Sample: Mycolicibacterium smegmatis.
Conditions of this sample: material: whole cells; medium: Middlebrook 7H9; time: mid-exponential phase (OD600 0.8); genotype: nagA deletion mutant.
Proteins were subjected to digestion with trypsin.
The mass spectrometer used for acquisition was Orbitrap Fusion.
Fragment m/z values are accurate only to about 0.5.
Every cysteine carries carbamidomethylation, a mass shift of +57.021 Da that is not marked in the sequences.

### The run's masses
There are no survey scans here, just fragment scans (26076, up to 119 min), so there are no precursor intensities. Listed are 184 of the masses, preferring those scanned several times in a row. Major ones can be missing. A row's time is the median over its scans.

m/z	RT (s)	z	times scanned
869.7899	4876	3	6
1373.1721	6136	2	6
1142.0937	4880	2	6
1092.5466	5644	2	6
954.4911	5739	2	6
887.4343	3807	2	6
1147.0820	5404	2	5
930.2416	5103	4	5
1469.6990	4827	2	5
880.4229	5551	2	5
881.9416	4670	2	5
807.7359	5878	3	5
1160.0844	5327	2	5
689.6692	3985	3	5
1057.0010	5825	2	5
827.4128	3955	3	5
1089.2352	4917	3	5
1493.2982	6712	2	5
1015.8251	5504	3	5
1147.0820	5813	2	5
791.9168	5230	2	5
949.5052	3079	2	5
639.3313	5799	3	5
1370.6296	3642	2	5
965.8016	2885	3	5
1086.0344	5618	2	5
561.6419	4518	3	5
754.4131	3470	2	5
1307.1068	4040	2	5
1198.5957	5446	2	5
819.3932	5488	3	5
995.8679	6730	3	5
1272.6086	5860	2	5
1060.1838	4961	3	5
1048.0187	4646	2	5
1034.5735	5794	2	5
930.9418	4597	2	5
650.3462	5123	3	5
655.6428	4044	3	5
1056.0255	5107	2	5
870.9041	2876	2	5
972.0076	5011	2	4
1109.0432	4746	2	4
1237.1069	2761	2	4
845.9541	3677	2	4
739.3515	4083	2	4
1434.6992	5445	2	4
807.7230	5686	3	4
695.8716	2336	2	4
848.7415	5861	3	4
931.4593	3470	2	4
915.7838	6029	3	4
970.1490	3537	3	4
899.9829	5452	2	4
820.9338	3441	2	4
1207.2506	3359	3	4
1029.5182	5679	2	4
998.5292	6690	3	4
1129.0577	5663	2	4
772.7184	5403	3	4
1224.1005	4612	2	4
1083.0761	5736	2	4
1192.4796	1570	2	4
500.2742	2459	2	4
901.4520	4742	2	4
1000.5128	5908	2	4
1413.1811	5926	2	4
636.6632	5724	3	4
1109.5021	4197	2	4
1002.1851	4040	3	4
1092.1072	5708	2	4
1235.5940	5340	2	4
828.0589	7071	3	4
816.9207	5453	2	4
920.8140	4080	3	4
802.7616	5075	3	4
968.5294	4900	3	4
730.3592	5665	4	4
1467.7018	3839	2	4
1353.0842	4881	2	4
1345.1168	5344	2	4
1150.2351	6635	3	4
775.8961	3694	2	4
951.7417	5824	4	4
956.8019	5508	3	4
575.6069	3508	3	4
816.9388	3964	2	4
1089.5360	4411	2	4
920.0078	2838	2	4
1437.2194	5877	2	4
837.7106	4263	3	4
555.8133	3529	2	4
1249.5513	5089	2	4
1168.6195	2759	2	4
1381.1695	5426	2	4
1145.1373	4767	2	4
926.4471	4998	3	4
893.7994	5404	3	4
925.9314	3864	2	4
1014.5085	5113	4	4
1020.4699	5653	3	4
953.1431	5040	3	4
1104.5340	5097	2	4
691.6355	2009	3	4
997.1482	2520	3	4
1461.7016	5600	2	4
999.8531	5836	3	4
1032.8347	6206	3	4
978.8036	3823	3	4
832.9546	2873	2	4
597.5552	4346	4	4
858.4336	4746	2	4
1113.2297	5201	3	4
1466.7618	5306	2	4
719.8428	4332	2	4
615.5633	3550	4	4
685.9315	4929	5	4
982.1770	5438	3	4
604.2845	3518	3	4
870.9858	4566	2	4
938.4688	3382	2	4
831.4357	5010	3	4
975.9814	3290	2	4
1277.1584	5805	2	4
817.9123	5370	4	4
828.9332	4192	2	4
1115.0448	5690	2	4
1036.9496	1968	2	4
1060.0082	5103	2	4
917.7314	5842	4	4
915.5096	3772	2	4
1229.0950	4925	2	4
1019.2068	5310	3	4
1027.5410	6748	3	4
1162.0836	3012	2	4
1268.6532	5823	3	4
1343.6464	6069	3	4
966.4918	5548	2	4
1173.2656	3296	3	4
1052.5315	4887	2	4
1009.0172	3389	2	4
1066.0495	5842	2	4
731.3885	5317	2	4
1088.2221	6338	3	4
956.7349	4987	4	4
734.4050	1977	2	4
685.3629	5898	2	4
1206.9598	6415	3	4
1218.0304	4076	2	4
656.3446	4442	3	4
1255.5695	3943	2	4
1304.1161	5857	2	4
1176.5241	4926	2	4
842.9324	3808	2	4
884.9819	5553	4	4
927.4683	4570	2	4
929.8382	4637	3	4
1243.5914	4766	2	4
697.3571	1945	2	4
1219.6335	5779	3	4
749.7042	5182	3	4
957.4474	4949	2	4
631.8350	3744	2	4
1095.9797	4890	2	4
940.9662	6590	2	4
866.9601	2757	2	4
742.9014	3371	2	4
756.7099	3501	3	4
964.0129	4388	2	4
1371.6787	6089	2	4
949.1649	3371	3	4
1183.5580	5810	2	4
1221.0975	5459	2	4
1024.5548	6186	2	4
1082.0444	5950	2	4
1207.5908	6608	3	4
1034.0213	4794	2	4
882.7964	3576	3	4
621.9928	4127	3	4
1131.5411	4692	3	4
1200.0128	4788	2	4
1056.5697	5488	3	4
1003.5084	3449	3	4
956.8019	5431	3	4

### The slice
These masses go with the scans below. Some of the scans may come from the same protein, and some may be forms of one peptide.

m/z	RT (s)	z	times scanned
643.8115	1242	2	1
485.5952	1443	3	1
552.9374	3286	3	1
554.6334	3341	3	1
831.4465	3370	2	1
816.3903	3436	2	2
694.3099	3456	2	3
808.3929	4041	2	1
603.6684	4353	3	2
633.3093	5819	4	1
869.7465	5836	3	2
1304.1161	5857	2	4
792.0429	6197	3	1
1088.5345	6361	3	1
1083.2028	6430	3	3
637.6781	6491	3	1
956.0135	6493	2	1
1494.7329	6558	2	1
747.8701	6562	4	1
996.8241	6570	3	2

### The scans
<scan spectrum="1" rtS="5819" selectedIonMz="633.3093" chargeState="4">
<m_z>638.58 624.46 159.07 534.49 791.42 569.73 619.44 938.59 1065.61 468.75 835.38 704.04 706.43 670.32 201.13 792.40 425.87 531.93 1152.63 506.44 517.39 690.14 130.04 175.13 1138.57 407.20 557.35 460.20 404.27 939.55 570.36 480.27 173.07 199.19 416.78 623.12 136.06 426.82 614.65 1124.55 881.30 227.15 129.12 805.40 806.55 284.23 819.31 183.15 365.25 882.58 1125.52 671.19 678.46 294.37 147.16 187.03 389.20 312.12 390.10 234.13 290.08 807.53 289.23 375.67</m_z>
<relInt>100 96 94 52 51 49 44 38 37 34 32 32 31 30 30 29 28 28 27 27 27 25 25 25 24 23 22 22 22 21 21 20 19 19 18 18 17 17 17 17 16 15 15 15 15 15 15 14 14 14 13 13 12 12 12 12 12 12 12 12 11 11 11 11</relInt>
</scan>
Fragment annotation:
* 175.13 = y_1 +R
* 407.20 = y_3 +TM
* 506.44 = y_4 +V
* 619.44 = y_5 +L
* 791.42 = y_7 +GD
* 938.59 = y_8 +F
* 1124.55 = y_9 +W
* 557.35 = b_5
* 670.32 = b_6 +L
* 404.27 = b_7^2 +H
* 468.75 = b_8^2 +E
* 534.49 = b_9^2 +M
* 1138.57 = b_10 +A
* 569.73 = b_10^2
* 638.58 = b_11^2 +H
* 704.04 = b_12^2 +M
* 289.23 = y_2-NH3
* 389.20 = y_3-H2O
* 129.12 = a_1
* 159.07 = immonium W
* 671.19 = b_6 isotope
* 792.40 = y_7 isotope
* 939.55 = y_8 isotope
* 1125.52 = y_9 isotope
Peptide call: RAETVLHEMAHMWFGDLVTMR - secure, 99%
Protein: Aminopeptidase N (MSMEI_4573, I7FI17)

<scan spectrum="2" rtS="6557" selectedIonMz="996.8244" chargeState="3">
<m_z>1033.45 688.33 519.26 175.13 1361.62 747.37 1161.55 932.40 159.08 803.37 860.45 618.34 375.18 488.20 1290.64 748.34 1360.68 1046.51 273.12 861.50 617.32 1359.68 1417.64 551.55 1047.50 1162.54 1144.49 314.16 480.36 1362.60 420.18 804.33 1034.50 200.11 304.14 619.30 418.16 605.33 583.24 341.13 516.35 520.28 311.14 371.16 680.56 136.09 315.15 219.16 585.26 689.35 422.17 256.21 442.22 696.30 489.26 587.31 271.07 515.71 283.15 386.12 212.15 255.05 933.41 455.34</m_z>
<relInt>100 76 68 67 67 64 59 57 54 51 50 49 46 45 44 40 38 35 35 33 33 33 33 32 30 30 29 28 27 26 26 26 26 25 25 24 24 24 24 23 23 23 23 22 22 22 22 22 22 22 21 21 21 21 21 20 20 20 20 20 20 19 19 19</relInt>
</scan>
Fragment annotation:
* 175.13 = y_1 +R
* 418.16 = y_3 +QD
* 519.26 = y_4 +T
* 618.34 = y_5 +V
* 747.37 = y_6 +E
* 860.45 = y_7 +L
* 1046.51 = y_8 +W
* 1161.55 = y_9 +D
* 1359.68 = y_11 +PT
* 680.56 = y_11^2
* 480.36 = b_9^2
* 273.12 = y_2-NH3
* 1144.49 = y_9-NH3
* 219.16 = a_2
* 159.08 = immonium W
* 520.28 = y_4 isotope
* 619.30 = y_5 isotope
* 748.34 = y_6 isotope
* 861.50 = y_7 isotope
* 1162.54 = y_9 isotope
Peptide call: VFDNLDALAAAAGTELGPTDWLEVTQDR - probable, 90%
Protein: MaoC-like dehydratase (MSMEI_2149, I7G7I0)

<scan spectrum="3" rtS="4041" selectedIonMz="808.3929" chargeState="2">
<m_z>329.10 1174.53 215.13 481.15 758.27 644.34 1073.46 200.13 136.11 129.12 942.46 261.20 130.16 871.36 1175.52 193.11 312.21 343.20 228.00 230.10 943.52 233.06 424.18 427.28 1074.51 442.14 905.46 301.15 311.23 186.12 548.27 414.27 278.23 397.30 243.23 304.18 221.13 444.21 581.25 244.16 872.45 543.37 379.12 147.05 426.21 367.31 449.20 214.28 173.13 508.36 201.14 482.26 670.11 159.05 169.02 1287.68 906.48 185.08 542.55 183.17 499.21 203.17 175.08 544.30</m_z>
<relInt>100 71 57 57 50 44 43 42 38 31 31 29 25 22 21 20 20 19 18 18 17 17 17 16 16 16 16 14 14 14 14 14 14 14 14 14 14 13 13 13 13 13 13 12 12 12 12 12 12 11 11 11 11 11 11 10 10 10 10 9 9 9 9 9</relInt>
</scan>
Fragment annotation:
* 147.05 = y_1 +K
* 261.20 = y_2 +N
* 481.15 = y_4 +GY
* 644.34 = y_5 +Y
* 758.27 = y_6 +N
* 871.36 = y_7 +I
* 942.46 = y_8 +A
* 1073.46 = y_9 +M
* 1174.53 = y_10 +T
* 1287.68 = y_11 +I
* 215.13 = b_2 +VD
* 329.10 = b_3 +N
* 442.14 = b_4 +I
* 543.37 = b_5 +T
* 129.12 = y_1-H2O
* 301.15 = a_3
* 414.27 = a_4
* 424.18 = y_3 or b_4-H2O
* 136.11 = immonium Y
* 482.26 = y_4 isotope
* 872.45 = y_7 isotope
* 943.52 = y_8 isotope
* 1074.51 = y_9 isotope
Peptide call: VDNITMAINYGYNK - secure, 99%
Protein: MaoC-like dehydratase (MSMEI_2149, I7G7I0)

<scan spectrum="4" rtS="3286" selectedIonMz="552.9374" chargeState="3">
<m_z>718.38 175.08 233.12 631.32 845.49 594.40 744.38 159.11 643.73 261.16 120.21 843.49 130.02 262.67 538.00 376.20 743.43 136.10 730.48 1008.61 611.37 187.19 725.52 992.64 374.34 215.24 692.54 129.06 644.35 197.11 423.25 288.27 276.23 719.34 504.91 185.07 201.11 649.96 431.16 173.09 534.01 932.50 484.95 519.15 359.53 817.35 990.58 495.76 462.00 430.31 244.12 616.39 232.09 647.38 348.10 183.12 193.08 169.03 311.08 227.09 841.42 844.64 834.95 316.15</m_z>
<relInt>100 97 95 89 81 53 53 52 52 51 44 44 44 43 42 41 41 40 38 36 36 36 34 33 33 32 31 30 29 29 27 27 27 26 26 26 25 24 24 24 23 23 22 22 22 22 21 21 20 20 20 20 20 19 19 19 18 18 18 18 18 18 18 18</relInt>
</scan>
Fragment annotation:
* 175.08 = y_1 +R
* 276.23 = y_2 +T
* 423.25 = y_3 +F
* 725.52 = y_7
* 718.38 = b_6
* 817.35 = b_7 +V
* 932.50 = b_8 +D
* 649.96 = y_12-H2O^2
* 120.21 = immonium F
* 719.34 = b_6 isotope
Peptide call: LRADFDVDSSGAFTR - secure, 99%
Protein: Aminopeptidase N (MSMEI_4573, I7FI17)

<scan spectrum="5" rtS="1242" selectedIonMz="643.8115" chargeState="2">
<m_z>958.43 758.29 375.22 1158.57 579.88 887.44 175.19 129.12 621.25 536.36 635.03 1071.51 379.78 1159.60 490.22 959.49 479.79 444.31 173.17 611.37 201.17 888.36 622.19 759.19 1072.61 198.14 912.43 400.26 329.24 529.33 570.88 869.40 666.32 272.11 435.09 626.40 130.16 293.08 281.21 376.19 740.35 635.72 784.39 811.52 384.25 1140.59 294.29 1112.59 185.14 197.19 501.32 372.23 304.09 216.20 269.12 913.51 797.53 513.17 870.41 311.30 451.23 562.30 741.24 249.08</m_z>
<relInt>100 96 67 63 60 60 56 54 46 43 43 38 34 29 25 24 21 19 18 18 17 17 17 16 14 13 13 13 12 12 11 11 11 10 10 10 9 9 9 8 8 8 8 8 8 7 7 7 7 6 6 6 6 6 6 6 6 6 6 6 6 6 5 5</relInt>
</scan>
Fragment annotation:
* 175.19 = y_1 +R
* 304.09 = y_2 +E
* 375.22 = y_3 +A
* 490.22 = y_4 +D
* 621.25 = y_5 +M
* 758.29 = y_6 +H
* 379.78 = y_6^2
* 887.44 = y_7 +E
* 444.31 = y_7^2
* 958.43 = y_8 +A
* 479.79 = y_8^2
* 1071.51 = y_9 +L
* 536.36 = y_9^2
* 1158.57 = y_10 +S
* 579.88 = y_10^2
* 216.20 = b_2 +KS
* 329.24 = b_3 +L
* 400.26 = b_4 +A
* 529.33 = b_5 +E
* 666.32 = b_6 +H
* 797.53 = b_7 +M
* 912.43 = b_8 +D
* 1112.59 = b_10 +AE
* 740.35 = y_6-H2O
* 869.40 = y_7-H2O
* 1140.59 = y_10-H2O
* 570.88 = y_10-H2O^2
* 198.14 = b_2-H2O
* 372.23 = a_4
* 501.32 = a_5
* 635.03 = parent-H2O^2
* 376.19 = y_3 isotope
* 622.19 = y_5 isotope
* 759.19 = y_6 isotope
* 888.36 = y_7 isotope
* 913.51 = b_8 isotope
* 959.49 = y_8 isotope
* 1072.61 = y_9 isotope
* 1159.60 = y_10 isotope
Peptide call: KSLAEHMDAER - secure, 99%
Protein: Aminopeptidase N (MSMEI_4573, I7FI17)

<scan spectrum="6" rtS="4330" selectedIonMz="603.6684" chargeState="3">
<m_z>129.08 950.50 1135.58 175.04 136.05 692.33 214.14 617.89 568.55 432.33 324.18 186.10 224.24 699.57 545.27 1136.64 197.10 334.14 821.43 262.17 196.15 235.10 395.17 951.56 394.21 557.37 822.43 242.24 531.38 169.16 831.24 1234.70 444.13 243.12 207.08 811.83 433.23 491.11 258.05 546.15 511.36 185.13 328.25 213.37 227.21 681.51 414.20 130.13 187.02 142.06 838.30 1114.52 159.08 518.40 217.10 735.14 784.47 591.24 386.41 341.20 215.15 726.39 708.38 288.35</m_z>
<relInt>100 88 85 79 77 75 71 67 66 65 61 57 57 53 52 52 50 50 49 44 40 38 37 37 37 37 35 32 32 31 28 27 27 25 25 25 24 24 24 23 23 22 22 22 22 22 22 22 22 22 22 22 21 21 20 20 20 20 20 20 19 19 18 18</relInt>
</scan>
Fragment annotation:
* 175.04 = y_1 +R
* 432.33 = y_4 +SGL
* 545.27 = y_5 +L
* 692.33 = y_6 +F
* 821.43 = y_7 +E
* 950.50 = y_8 +E
* 1135.58 = y_10 +GK
* 568.55 = y_10^2
* 1234.70 = y_11 +V
* 617.89 = y_11^2
* 699.57 = y_12^2 +Y
* 735.14 = y_13^2 +A
* 784.47 = y_14^2 +V
* 242.24 = b_2 +QL
* 341.20 = b_3 +V
* 328.25 = y_3-NH3
* 414.20 = y_4-H2O
* 324.18 = b_3-NH3
* 394.21 = b_4-H2O
* 395.17 = b_4-NH3
* 214.14 = a_2
* 288.35 = b_5^2 or y_2
* 136.05 = immonium Y
* 433.23 = y_4 isotope
* 546.15 = y_5 isotope
* 951.56 = y_8 isotope
* 1136.64 = y_10 isotope
Peptide call: QLVAYVGKEEFLSGLR - secure, 99%
Protein: Aminopeptidase N (MSMEI_4573, I7FI17)

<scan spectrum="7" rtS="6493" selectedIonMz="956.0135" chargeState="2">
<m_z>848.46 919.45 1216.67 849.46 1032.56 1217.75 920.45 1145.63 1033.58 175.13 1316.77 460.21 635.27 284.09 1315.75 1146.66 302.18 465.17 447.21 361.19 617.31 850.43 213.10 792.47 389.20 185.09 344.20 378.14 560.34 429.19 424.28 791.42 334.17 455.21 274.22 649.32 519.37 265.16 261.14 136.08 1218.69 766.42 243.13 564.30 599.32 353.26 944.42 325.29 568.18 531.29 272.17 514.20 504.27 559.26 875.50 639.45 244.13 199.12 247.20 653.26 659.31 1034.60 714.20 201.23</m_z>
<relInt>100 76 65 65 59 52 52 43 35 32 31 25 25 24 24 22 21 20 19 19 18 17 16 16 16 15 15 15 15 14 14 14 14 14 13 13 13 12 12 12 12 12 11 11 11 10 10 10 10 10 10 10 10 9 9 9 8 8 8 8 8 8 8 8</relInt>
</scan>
Fragment annotation:
* 175.13 = y_1 +R
* 361.19 = y_2 +W
* 531.29 = y_4 +AV
* 791.42 = y_6 +PY
* 848.46 = y_7 +G
* 919.45 = y_8 +A
* 1032.56 = y_9 +I
* 1145.63 = y_10 +L
* 1216.67 = y_11 +A
* 1315.75 = y_12 +V
* 766.42 = b_7
* 344.20 = y_2-NH3
* 514.20 = y_4-NH3
* 201.23 = b_2-H2O
* 302.18 = b_3-H2O
* 465.17 = b_4-H2O
* 455.21 = a_4
* 568.18 = a_5
* 460.21 = y_3 or y_8^2
* 136.08 = immonium Y
* 849.46 = y_7 isotope
* 920.45 = y_8 isotope
* 1033.58 = y_9 isotope
* 1146.66 = y_10 isotope
Peptide call: MSTYLVALIAGPYAVWR - secure, 99%
Protein: Aminopeptidase N (MSMEI_4573, I7FI17)

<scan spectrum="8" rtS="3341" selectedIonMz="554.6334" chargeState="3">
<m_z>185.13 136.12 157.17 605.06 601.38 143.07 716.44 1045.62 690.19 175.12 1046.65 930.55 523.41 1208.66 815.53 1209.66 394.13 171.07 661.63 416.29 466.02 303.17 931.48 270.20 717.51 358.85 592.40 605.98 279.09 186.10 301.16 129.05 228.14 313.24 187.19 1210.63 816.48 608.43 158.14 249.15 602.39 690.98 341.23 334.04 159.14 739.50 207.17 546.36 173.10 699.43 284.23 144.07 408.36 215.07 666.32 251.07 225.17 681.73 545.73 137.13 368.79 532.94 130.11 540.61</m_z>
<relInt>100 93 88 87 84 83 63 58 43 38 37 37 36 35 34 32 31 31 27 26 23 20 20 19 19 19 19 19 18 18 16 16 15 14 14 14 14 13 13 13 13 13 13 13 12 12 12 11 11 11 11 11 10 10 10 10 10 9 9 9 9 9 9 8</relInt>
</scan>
Fragment annotation:
* 175.12 = y_1 +R
* 303.17 = y_2 +Q
* 416.29 = y_3 +L
* 601.38 = y_5 +GK
* 716.44 = y_6 +D
* 358.85 = y_6^2
* 815.53 = y_7 +V
* 408.36 = y_7^2
* 930.55 = y_8 +D
* 466.02 = y_8^2
* 1045.62 = y_9 +D
* 523.41 = y_9^2
* 1208.66 = y_10 +Y
* 605.06 = y_10^2
* 661.63 = y_11^2 +I
* 690.19 = y_12^2 +G
* 739.50 = y_13^2 +V
* 185.13 = b_2 +LA
* 284.23 = b_3 +V
* 341.23 = b_4 +G
* 699.43 = y_6-NH3
* 313.24 = a_4
* 157.17 = a_2 or y_1-H2O
* 136.12 = immonium Y
* 602.39 = y_5 isotope
* 717.51 = y_6 isotope
* 816.48 = y_7 isotope
* 931.48 = y_8 isotope
* 1046.65 = y_9 isotope
* 1209.66 = y_10 isotope
Peptide call: LAVGIYDDVDGKLQR - secure, 99%
Protein: Aminopeptidase N (MSMEI_4573, I7FI17)

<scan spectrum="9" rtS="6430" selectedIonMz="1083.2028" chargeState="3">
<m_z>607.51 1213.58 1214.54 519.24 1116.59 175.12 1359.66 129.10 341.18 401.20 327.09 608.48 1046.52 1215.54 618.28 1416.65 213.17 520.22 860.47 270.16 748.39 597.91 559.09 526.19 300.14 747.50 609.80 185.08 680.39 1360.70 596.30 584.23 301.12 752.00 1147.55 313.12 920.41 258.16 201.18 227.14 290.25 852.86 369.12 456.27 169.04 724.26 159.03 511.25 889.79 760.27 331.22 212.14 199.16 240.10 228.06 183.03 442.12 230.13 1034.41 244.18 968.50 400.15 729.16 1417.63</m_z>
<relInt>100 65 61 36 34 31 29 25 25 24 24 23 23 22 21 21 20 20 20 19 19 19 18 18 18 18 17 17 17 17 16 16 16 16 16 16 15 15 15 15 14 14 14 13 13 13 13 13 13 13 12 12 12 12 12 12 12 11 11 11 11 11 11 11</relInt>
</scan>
Relative to scan 2, this peptide measures about 259.14 Da heavier. Shared peaks include that scan's y_1, y_4, y_5, y_6, y_7, y_8, y_11 and y_11^2. Moved by the same mass, divided by the ion's charge: that scan's b_9^2 to 609.80 (b_11^2 here).
Fragment annotation:
* 175.12 = y_1 +R
* 290.25 = y_2 +D
* 519.24 = y_4 +TQ
* 618.28 = y_5 +V
* 747.50 = y_6 +E
* 860.47 = y_7 +L
* 1046.52 = y_8 +W
* 1359.66 = y_11 +PTD
* 680.39 = y_11^2
* 1416.65 = y_12 +G
* 1034.41 = b_9
* 1147.55 = b_10 +L
* 609.80 = b_11^2 +A
* 400.15 = y_3-H2O
* 401.20 = y_3-NH3
* 341.18 = b_3-H2O
* 331.22 = a_3
* 159.03 = immonium W
* 1417.63 = y_12 isotope
Peptide call: MKVFDNLDALAAAAGTELGPTDWLEVTQDR - probable, 90%
Protein: MaoC-like dehydratase (MSMEI_2149, I7G7I0)

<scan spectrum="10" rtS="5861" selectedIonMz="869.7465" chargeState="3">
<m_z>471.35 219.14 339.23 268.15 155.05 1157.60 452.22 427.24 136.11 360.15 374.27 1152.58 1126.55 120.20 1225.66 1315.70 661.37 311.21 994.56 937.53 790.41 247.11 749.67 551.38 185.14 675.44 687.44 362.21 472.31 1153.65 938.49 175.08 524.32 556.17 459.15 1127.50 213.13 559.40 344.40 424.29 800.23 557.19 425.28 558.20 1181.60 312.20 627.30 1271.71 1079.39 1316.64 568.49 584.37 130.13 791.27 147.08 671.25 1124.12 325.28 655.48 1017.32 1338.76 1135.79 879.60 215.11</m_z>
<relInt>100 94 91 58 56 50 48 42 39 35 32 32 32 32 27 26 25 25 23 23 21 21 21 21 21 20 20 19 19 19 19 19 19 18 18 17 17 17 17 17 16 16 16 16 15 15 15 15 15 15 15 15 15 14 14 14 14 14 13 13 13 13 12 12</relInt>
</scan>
Fragment annotation:
* 175.08 = y_1 +R
* 374.27 = y_3 +AK
* 661.37 = y_6 +TAD
* 790.41 = y_7 +E
* 937.53 = y_8 +F
* 1152.58 = y_10 +SQ
* 1315.70 = y_11 +Y
* 749.67 = y_19^3
* 247.11 = b_2 +FV
* 362.21 = b_3 +D
* 459.15 = b_4 +P
* 219.14 = a_2
* 120.20 = immonium F
* 136.11 = immonium Y
* 1153.65 = y_10 isotope
* 1316.64 = y_11 isotope
Peptide call: FVDPVDDEVYLYSQFETADAKR - secure, 99%
Protein: Aminopeptidase N (MSMEI_4573, I7FI17)

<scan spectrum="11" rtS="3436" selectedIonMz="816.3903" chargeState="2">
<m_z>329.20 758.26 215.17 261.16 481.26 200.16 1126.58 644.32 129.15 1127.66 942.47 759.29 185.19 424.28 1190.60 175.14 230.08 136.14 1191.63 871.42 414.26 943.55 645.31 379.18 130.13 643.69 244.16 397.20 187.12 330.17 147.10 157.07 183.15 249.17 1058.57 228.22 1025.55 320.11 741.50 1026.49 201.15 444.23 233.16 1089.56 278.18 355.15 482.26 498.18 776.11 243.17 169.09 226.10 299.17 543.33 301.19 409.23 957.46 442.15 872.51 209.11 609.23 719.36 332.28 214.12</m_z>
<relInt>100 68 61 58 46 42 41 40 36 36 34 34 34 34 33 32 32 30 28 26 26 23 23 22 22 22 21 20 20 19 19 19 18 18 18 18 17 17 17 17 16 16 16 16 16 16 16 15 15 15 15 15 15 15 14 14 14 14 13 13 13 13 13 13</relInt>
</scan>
Relative to scan 3, this peptide measures about 15.99 Da heavier. Recurring here: that scan's b_5, y_1, y_2, y_4, y_5, y_6, y_7 and y_8. Moved by the same mass: scan 3's y_9 to 1089.56, y_10 to 1190.60.
Fragment annotation:
* 147.10 = y_1 +K
* 261.16 = y_2 +N
* 424.28 = y_3 +Y
* 481.26 = y_4 +G
* 644.32 = y_5 +Y
* 758.26 = y_6 +N
* 871.42 = y_7 +I
* 942.47 = y_8 +A
* 1089.56 = y_9 +M(ox)
* 1190.60 = y_10 +T
* 215.17 = b_2 +VD
* 329.20 = b_3 +N
* 442.15 = b_4 +I
* 543.33 = b_5 +T
* 129.15 = y_1-H2O
* 243.17 = y_2-H2O
* 244.16 = y_2-NH3
* 187.12 = a_2
* 301.19 = a_3
* 414.26 = a_4
* 136.14 = immonium Y
* 482.26 = y_4 isotope
* 759.29 = y_6 isotope
* 872.51 = y_7 isotope
* 943.55 = y_8 isotope
* 1191.63 = y_10 isotope
Peptide call: VDNITM(ox)AINYGYNK - secure, 99%
Protein: MaoC-like dehydratase (MSMEI_2149, I7G7I0)

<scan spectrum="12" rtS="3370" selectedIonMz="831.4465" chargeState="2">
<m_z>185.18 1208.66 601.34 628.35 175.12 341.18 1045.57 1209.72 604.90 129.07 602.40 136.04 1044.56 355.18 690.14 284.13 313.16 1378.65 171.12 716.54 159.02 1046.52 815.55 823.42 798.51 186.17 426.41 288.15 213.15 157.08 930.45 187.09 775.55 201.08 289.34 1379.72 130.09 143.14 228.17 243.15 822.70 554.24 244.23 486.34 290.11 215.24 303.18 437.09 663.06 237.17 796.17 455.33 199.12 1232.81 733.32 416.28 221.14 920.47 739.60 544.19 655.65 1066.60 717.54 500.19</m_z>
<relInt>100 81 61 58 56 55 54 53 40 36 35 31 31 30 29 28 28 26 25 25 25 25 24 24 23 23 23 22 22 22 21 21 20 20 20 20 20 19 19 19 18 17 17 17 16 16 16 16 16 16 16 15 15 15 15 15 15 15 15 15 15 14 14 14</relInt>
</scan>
The same neutral mass as scan 8, in a different charge state and at about the same time. Shared peaks include scan 8's y_6, y_7, y_8, y_9, y_10, y_10^2, y_12^2 and y_13^2.
Fragment annotation:
* 175.12 = y_1 +R
* 303.18 = y_2 +Q
* 416.28 = y_3 +L
* 544.19 = y_4 +K
* 601.34 = y_5 +G
* 716.54 = y_6 +D
* 815.55 = y_7 +V
* 930.45 = y_8 +D
* 1045.57 = y_9 +D
* 1208.66 = y_10 +Y
* 604.90 = y_10^2
* 1378.65 = y_12 +GI
* 690.14 = y_12^2
* 739.60 = y_13^2 +V
* 185.18 = b_2 +LA
* 284.13 = b_3 +V
* 341.18 = b_4 +G
* 798.51 = y_7-NH3
* 313.16 = a_4
* 426.41 = a_5
* 157.08 = a_2 or y_1-H2O
* 822.70 = parent-H2O^2
* 136.04 = immonium Y
* 717.54 = y_6 isotope
* 1046.52 = y_9 isotope
* 1209.72 = y_10 isotope
* 1379.72 = y_12 isotope
Peptide call: LAVGIYDDVDGKLQR - secure, 99%
Protein: Aminopeptidase N (MSMEI_4573, I7FI17)

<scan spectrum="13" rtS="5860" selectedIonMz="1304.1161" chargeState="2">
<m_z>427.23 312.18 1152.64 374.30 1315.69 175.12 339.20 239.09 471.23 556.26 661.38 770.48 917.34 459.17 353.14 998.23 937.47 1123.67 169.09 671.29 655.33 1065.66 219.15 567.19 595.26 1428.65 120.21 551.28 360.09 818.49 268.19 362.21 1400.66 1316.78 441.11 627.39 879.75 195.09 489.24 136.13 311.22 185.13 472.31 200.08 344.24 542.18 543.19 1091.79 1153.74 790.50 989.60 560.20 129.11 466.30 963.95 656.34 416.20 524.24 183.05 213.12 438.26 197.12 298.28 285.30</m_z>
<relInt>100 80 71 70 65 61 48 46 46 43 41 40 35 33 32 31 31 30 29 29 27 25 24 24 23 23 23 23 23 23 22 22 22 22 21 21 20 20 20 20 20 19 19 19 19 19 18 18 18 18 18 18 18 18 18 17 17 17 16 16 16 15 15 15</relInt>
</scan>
Same neutral mass as scan 10, in a different charge state and at about the same time. Shared peaks include that scan's b_4, y_1, y_3, y_6, y_7, y_8, y_10 and y_11.
Fragment annotation:
* 175.12 = y_1 +R
* 374.30 = y_3 +AK
* 489.24 = y_4 +D
* 560.20 = y_5 +A
* 661.38 = y_6 +T
* 790.50 = y_7 +E
* 937.47 = y_8 +F
* 1065.66 = y_9 +Q
* 1152.64 = y_10 +S
* 1315.69 = y_11 +Y
* 1428.65 = y_12 +L
* 1123.67 = y_19^2
* 362.21 = b_3 +FVD
* 459.17 = b_4 +P
* 917.34 = b_8
* 285.30 = y_2-H2O
* 471.23 = y_4-H2O
* 344.24 = b_3-H2O
* 655.33 = b_6-H2O
* 219.15 = a_2
* 136.13 = immonium Y
* 1153.74 = y_10 isotope
* 1316.78 = y_11 isotope
Peptide call: FVDPVDDEVYLYSQFETADAKR - secure, 99%
Protein: Aminopeptidase N (MSMEI_4573, I7FI17)

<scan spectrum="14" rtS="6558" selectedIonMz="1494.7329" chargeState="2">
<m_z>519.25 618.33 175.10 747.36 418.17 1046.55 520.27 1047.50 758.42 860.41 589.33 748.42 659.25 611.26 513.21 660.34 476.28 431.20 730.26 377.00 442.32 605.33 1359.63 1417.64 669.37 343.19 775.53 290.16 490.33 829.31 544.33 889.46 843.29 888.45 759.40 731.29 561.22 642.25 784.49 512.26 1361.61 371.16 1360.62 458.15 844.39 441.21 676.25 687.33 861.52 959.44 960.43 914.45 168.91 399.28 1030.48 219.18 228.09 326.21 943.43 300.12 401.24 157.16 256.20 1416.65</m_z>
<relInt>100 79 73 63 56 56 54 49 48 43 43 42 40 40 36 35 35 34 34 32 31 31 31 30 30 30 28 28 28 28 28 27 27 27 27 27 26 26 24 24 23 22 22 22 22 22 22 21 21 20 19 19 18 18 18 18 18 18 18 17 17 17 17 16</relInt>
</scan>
The same neutral mass as scan 2, at another charge and at about the same time. Shared peaks include scan 2's y_1, y_3, y_4, y_5, y_6, y_7, y_8 and y_11.
Fragment annotation:
* 175.10 = y_1 +R
* 290.16 = y_2 +D
* 418.17 = y_3 +Q
* 519.25 = y_4 +T
* 618.33 = y_5 +V
* 747.36 = y_6 +E
* 860.41 = y_7 +L
* 1046.55 = y_8 +W
* 1359.63 = y_11 +PTD
* 1416.65 = y_12 +G
* 476.28 = b_4
* 589.33 = b_5 +L
* 888.45 = b_8 +DAL
* 959.44 = b_9 +A
* 1030.48 = b_10 +A
* 157.16 = y_1-H2O
* 401.24 = y_3-NH3
* 458.15 = b_4-H2O
* 687.33 = b_6-NH3
* 758.42 = b_7-NH3
* 219.18 = a_2
* 561.22 = a_5
* 676.25 = a_6
* 759.40 = b_7-NH3 isotope
* 861.52 = y_7 isotope
* 1360.62 = y_11 isotope
Peptide call: VFDNLDALAAAAGTELGPTDWLEVTQDR - secure, 99%
Protein: MaoC-like dehydratase (MSMEI_2149, I7G7I0)

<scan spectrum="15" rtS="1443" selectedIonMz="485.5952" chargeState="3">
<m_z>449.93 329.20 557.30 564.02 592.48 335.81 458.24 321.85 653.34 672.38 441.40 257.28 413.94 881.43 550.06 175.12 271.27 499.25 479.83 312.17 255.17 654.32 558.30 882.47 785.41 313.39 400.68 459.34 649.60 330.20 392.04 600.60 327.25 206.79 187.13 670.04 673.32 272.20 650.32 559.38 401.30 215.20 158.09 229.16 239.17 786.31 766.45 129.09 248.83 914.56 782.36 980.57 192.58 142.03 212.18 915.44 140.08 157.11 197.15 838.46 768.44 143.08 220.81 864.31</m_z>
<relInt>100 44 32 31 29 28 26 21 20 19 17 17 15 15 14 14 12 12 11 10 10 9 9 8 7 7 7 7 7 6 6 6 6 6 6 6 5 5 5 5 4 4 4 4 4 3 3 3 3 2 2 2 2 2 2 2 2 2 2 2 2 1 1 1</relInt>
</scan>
Fragment annotation:
* 175.12 = y_1 +R
* 329.20 = y_3 +GP
* 458.24 = y_4 +E
* 557.30 = y_5 +V
* 672.38 = y_6 +D
* 785.41 = y_7 +L
* 914.56 = y_8 +E
* 206.79 = b_3^2 +VRR
* 271.27 = b_4^2 +E
* 335.81 = b_5^2 +E
* 449.93 = b_7^2 +LD
* 499.25 = b_8^2 +V
* 564.02 = b_9^2 +E
* 592.48 = b_10^2 +G
* 158.09 = y_1-NH3
* 255.17 = y_2-NH3
* 312.17 = y_3-NH3
* 239.17 = b_2-NH3
* 653.34 = b_5-NH3
* 766.45 = b_6-NH3
* 881.43 = b_7-NH3
* 479.83 = parent-H2O^3
* 459.34 = y_4 isotope
* 558.30 = y_5 isotope
* 654.32 = b_5-NH3 isotope
* 673.32 = y_6 isotope
* 786.31 = y_7 isotope
* 882.47 = b_7-NH3 isotope
Peptide call: VRREELDVEGPR - secure, 99%
Protein: Aminopeptidase N (MSMEI_4573, I7FI17)

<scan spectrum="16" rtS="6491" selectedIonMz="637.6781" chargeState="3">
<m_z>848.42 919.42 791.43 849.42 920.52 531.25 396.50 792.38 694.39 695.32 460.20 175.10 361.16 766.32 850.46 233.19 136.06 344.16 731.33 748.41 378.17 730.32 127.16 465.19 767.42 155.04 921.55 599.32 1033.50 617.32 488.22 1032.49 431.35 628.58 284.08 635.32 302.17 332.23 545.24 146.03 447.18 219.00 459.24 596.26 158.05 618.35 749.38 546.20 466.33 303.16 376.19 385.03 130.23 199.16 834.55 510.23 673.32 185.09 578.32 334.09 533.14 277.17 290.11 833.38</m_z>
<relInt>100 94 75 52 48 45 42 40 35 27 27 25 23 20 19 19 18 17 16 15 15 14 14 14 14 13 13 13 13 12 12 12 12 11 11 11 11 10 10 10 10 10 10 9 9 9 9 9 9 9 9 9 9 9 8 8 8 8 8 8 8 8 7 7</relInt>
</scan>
The same neutral mass as scan 7, at another charge and at about the same time. The peaks in common include that scan's b_7, y_1, y_2, y_4, y_6, y_7, y_8 and y_9.
Fragment annotation:
* 175.10 = y_1 +R
* 361.16 = y_2 +W
* 460.20 = y_3 +V
* 531.25 = y_4 +A
* 694.39 = y_5 +Y
* 791.43 = y_6 +P
* 396.50 = y_6^2
* 848.42 = y_7 +G
* 919.42 = y_8 +A
* 1032.49 = y_9 +I
* 219.00 = b_2 +MS
* 596.26 = b_5 +TYL
* 766.32 = b_7 +VA
* 158.05 = y_1-NH3
* 344.16 = y_2-NH3
* 465.19 = b_4-H2O
* 431.35 = b_8-H2O^2
* 136.06 = immonium Y
* 792.38 = y_6 isotope
* 849.42 = y_7 isotope
* 920.52 = y_8 isotope
Peptide call: MSTYLVALIAGPYAVWR - secure, 99%
Protein: Aminopeptidase N (MSMEI_4573, I7FI17)

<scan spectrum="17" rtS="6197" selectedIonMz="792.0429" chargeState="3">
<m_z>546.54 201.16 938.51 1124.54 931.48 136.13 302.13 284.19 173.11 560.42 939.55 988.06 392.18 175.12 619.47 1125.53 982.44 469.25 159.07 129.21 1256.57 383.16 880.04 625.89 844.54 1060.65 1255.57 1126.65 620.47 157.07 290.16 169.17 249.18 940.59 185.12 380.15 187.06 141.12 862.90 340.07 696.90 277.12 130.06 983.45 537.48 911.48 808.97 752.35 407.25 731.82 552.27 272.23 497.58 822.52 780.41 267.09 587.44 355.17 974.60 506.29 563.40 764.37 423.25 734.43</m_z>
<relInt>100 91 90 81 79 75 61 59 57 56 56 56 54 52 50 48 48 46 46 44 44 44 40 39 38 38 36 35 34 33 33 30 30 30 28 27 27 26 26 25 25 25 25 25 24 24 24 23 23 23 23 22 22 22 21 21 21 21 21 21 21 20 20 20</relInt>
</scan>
Against scan 1, the neutral mass is about 156.10 Da lighter. Recurring here: that scan's y_1, y_3, y_4, y_5, y_8 and y_9. Moved by the same mass, divided by the ion's charge: scan 1's b_10 to 982.44 (b_9 here), b_11^2 to 560.42 (b_10^2 here), b_12^2 to 625.89 (b_11^2 here).
Fragment annotation:
* 175.12 = y_1 +R
* 407.25 = y_3 +TM
* 506.29 = y_4 +V
* 619.47 = y_5 +L
* 734.43 = y_6 +D
* 938.51 = y_8 +FG
* 1124.54 = y_9 +W
* 1255.57 = y_10 +M
* 696.90 = y_11^2 +H
* 201.16 = b_2 +AE
* 302.13 = b_3 +T
* 780.41 = b_7
* 911.48 = b_8 +M
* 982.44 = b_9 +A
* 560.42 = b_10^2 +H
* 625.89 = b_11^2 +M
* 157.07 = y_1-H2O
* 383.16 = b_4-H2O
* 173.11 = a_2
* 752.35 = a_7
* 159.07 = immonium W
* 939.55 = y_8 isotope
* 983.45 = b_9 isotope
* 1125.53 = y_9 isotope
Peptide call: AETVLHEMAHMWFGDLVTMR - secure, 99%
Protein: Aminopeptidase N (MSMEI_4573, I7FI17)

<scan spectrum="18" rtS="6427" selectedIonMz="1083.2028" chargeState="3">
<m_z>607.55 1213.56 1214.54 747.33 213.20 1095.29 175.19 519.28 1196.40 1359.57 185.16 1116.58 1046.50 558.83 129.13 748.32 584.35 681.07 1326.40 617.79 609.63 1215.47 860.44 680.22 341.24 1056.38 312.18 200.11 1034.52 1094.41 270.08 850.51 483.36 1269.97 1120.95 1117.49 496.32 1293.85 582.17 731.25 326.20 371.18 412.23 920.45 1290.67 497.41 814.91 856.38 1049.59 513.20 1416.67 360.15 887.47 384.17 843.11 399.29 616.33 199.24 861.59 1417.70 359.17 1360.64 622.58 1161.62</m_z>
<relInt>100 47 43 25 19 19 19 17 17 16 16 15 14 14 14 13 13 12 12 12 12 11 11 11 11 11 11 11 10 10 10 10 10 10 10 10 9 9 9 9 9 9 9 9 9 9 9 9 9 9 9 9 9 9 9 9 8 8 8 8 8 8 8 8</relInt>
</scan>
The same precursor as scan 9 and at about the same time. Shared peaks include that scan's b_9, y_1, y_4, y_6, y_7, y_8, y_11 and y_12.
Fragment annotation:
* 175.19 = y_1 +R
* 519.28 = y_4 +TQD
* 747.33 = y_6 +EV
* 860.44 = y_7 +L
* 1046.50 = y_8 +W
* 1161.62 = y_9 +D
* 1359.57 = y_11 +PT
* 1416.67 = y_12 +G
* 359.17 = b_3 +MKV
* 1034.52 = b_9
* 681.07 = b_13^2
* 341.24 = b_3-H2O
* 748.32 = y_6 isotope
* 1417.70 = y_12 isotope
Peptide call: MKVFDNLDALAAAAGTELGPTDWLEVTQDR - probable, 90%
Protein: MaoC-like dehydratase (MSMEI_2149, I7G7I0)

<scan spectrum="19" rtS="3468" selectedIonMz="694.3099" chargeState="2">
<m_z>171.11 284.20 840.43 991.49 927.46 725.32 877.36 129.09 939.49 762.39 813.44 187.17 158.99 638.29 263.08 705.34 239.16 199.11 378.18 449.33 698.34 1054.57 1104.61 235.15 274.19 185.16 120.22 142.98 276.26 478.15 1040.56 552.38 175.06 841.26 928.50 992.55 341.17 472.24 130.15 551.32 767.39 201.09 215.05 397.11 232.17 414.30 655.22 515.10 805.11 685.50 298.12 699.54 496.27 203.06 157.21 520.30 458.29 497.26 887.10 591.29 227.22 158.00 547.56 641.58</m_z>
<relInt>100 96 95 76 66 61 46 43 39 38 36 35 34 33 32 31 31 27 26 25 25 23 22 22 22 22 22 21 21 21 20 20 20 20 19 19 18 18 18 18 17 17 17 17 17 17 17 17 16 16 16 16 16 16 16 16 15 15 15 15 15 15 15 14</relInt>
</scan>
Against scan 4, this peptide measures about 269.19 Da lighter. Shared peaks include scan 4's y_1, y_2 and y_7. Shifted by that mass: that scan's b_6 to 449.33 (b_4 here).
Fragment annotation:
* 175.06 = y_1 +R
* 276.26 = y_2 +T
* 551.32 = y_5 +GAF
* 638.29 = y_6 +S
* 725.32 = y_7 +S
* 840.43 = y_8 +D
* 939.49 = y_9 +V
* 1054.57 = y_10 +D
* 187.17 = b_2 +AD
* 449.33 = b_4 +FD
* 157.21 = y_1-H2O
* 158.99 = a_2
* 520.30 = a_5
* 685.50 = parent-H2O^2
* 120.22 = immonium F
* 841.26 = y_8 isotope
Peptide call: ADFDVDSSGAFTR - secure, 99%
Protein: Aminopeptidase N (MSMEI_4573, I7FI17)

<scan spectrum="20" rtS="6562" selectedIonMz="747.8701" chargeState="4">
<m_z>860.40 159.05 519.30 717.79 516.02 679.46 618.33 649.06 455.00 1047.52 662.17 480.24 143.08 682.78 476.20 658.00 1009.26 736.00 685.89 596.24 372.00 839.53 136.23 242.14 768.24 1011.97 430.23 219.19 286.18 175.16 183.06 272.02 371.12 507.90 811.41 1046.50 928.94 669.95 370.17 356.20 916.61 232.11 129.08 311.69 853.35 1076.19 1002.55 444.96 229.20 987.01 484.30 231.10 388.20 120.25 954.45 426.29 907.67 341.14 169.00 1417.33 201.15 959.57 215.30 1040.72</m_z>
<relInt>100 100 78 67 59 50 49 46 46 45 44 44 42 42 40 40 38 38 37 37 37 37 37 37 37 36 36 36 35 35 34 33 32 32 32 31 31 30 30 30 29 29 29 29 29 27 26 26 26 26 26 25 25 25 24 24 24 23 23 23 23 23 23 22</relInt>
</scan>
The same neutral mass as scan 14, in a different charge state and at about the same time. The peaks in common include scan 14's b_4, b_9, y_1, y_4, y_5, y_7 and y_8.
Fragment annotation:
* 175.16 = y_1 +R
* 519.30 = y_4 +TQD
* 618.33 = y_5 +V
* 860.40 = y_7 +LE
* 1046.50 = y_8 +W
* 476.20 = b_4
* 388.20 = b_7^2 +LDA
* 444.96 = b_8^2 +L
* 959.57 = b_9 +A
* 229.20 = b_2-H2O
* 219.19 = a_2
* 1002.55 = a_10
* 120.25 = immonium F
* 159.05 = immonium W
Peptide call: VFDNLDALAAAAGTELGPTDWLEVTQDR - probable, 90%
Protein: MaoC-like dehydratase (MSMEI_2149, I7G7I0)

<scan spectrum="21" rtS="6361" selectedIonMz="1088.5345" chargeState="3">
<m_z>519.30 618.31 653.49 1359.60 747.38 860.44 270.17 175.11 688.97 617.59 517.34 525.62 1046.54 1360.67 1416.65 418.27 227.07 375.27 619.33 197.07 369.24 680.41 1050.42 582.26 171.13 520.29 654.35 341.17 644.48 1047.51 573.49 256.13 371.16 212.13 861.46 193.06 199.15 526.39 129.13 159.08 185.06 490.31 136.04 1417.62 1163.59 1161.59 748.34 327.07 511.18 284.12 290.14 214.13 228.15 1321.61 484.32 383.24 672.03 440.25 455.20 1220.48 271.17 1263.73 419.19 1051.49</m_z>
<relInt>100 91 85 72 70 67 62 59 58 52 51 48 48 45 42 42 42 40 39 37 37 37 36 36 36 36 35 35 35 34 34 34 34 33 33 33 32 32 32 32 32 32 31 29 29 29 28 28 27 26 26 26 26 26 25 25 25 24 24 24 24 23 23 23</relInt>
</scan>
Compared with scan 9, this peptide measures about 16.00 Da heavier. Shared peaks include scan 9's y_2, y_4, y_5, y_6, y_7, y_8, y_11 and y_12. Shifted by that mass: that scan's b_9 to 1050.42, b_10 to 1163.59.
Fragment annotation:
* 175.11 = y_1 +R
* 290.14 = y_2 +D
* 418.27 = y_3 +Q
* 519.30 = y_4 +T
* 618.31 = y_5 +V
* 747.38 = y_6 +E
* 860.44 = y_7 +L
* 1046.54 = y_8 +W
* 1161.59 = y_9 +D
* 1359.60 = y_11 +PT
* 1416.65 = y_12 +G
* 375.27 = b_3 +M(ox)KV
* 490.31 = b_8^2
* 1050.42 = b_9 +A
* 1163.59 = b_10 +L
* 582.26 = b_10^2
* 653.49 = b_12^2 +AA
* 688.97 = b_13^2 +A
* 159.08 = immonium W
* 520.29 = y_4 isotope
* 619.33 = y_5 isotope
* 748.34 = y_6 isotope
* 861.46 = y_7 isotope
* 1047.51 = y_8 isotope
* 1051.49 = b_9 isotope
* 1360.67 = y_11 isotope
* 1417.62 = y_12 isotope
Peptide call: M(ox)KVFDNLDALAAAAGTELGPTDWLEVTQDR - secure, 99%
Protein: MaoC-like dehydratase (MSMEI_2149, I7G7I0)

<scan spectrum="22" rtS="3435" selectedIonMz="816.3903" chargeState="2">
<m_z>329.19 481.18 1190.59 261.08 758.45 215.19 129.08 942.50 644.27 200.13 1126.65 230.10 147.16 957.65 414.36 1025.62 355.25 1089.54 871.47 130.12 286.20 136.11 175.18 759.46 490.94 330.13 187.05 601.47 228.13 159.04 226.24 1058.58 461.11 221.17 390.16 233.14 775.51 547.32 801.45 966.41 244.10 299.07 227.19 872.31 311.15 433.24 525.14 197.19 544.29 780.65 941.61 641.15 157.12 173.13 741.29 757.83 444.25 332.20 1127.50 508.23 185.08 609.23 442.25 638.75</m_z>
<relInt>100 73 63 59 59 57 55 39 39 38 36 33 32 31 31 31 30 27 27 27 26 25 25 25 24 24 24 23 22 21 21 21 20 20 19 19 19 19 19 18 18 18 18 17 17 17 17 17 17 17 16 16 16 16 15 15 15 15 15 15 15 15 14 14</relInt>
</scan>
Same precursor as scan 11 and at about the same time. The peaks in common include scan 11's y_2, y_4, y_5, y_6, y_7, y_8, y_9 and y_10.
Fragment annotation:
* 147.16 = y_1 +K
* 261.08 = y_2 +N
* 481.18 = y_4 +GY
* 644.27 = y_5 +Y
* 758.45 = y_6 +N
* 871.47 = y_7 +I
* 942.50 = y_8 +A
* 1089.54 = y_9 +M(ox)
* 1190.59 = y_10 +T
* 215.19 = b_2 +VD
* 329.19 = b_3 +N
* 442.25 = b_4 +I
* 129.08 = y_1-H2O
* 197.19 = b_2-H2O
* 311.15 = b_3-H2O
* 187.05 = a_2
* 136.11 = immonium Y
* 759.46 = y_6 isotope
* 872.31 = y_7 isotope
Peptide call: VDNITM(ox)AINYGYNK - secure, 99%
Protein: MaoC-like dehydratase (MSMEI_2149, I7G7I0)

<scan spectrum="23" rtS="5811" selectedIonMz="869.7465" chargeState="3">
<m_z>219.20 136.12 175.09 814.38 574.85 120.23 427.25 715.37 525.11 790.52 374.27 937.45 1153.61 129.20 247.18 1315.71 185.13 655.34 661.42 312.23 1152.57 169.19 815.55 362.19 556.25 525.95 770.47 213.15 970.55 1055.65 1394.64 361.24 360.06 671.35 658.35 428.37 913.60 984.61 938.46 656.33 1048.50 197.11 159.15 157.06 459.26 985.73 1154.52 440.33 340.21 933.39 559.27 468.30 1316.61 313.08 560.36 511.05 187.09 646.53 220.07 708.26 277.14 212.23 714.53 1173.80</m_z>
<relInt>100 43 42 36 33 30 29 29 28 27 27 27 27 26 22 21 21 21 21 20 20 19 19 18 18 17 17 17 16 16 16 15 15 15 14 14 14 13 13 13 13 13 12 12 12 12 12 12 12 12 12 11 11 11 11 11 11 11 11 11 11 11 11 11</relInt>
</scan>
The same precursor as scan 10. The peaks in common include that scan's b_4, y_1, y_3, y_6, y_7, y_8, y_10 and y_11.
Fragment annotation:
* 175.09 = y_1 +R
* 374.27 = y_3 +AK
* 560.36 = y_5 +AD
* 661.42 = y_6 +T
* 790.52 = y_7 +E
* 937.45 = y_8 +F
* 1152.57 = y_10 +SQ
* 1315.71 = y_11 +Y
* 658.35 = y_11^2
* 247.18 = b_2 +FV
* 362.19 = b_3 +D
* 459.26 = b_4 +P
* 1048.50 = y_9-NH3
* 655.34 = b_6-H2O
* 219.20 = a_2
* 136.12 = immonium Y
* 938.46 = y_8 isotope
* 1316.61 = y_11 isotope
Peptide call: FVDPVDDEVYLYSQFETADAKR - secure, 99%
Protein: Aminopeptidase N (MSMEI_4573, I7FI17)

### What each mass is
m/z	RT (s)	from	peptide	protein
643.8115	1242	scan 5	KSLAEHMDAER	Aminopeptidase N (I7FI17)
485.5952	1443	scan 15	VRREELDVEGPR	Aminopeptidase N (I7FI17)
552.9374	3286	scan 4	LRADFDVDSSGAFTR	Aminopeptidase N (I7FI17)
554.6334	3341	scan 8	LAVGIYDDVDGKLQR	Aminopeptidase N (I7FI17)
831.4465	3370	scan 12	LAVGIYDDVDGKLQR	Aminopeptidase N (I7FI17)
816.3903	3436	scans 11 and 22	VDNITM(ox)AINYGYNK	MaoC-like dehydratase (I7G7I0)
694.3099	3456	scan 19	ADFDVDSSGAFTR	Aminopeptidase N (I7FI17)
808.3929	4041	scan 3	VDNITMAINYGYNK	MaoC-like dehydratase (I7G7I0)
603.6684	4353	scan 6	QLVAYVGKEEFLSGLR	Aminopeptidase N (I7FI17)
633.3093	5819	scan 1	RAETVLHEMAHMWFGDLVTMR	Aminopeptidase N (I7FI17)
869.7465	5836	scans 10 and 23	FVDPVDDEVYLYSQFETADAKR	Aminopeptidase N (I7FI17)
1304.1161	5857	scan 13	FVDPVDDEVYLYSQFETADAKR	Aminopeptidase N (I7FI17)
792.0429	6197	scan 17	AETVLHEMAHMWFGDLVTMR	Aminopeptidase N (I7FI17)
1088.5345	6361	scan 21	M(ox)KVFDNLDALAAAAGTELGPTDWLEVTQDR	MaoC-like dehydratase (I7G7I0)
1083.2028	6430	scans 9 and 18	MKVFDNLDALAAAAGTELGPTDWLEVTQDR	MaoC-like dehydratase (I7G7I0)
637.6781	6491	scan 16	MSTYLVALIAGPYAVWR	Aminopeptidase N (I7FI17)
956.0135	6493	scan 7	MSTYLVALIAGPYAVWR	Aminopeptidase N (I7FI17)
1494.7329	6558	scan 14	VFDNLDALAAAAGTELGPTDWLEVTQDR	MaoC-like dehydratase (I7G7I0)
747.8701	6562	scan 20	VFDNLDALAAAAGTELGPTDWLEVTQDR	MaoC-like dehydratase (I7G7I0)
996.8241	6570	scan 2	VFDNLDALAAAAGTELGPTDWLEVTQDR	MaoC-like dehydratase (I7G7I0)

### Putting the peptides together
- Scans 1, 4, 5, 6, 7, 8, 10, 12, 13, 15, 16, 17, 19 and 23: 10 peptides of Aminopeptidase N (MSMEI_4573, I7FI17). These scans cover residues 116-137, 189-205, 223-233, 297-317, 398-413, 457-471 and 491-517 of its 860 residues.
- Scans 2, 3, 9, 11, 14, 18, 20, 21 and 22: 3 peptides of MaoC-like dehydratase (MSMEI_2149, I7G7I0). These scans cover residues 1-30 and 80-93 of its 150 residues.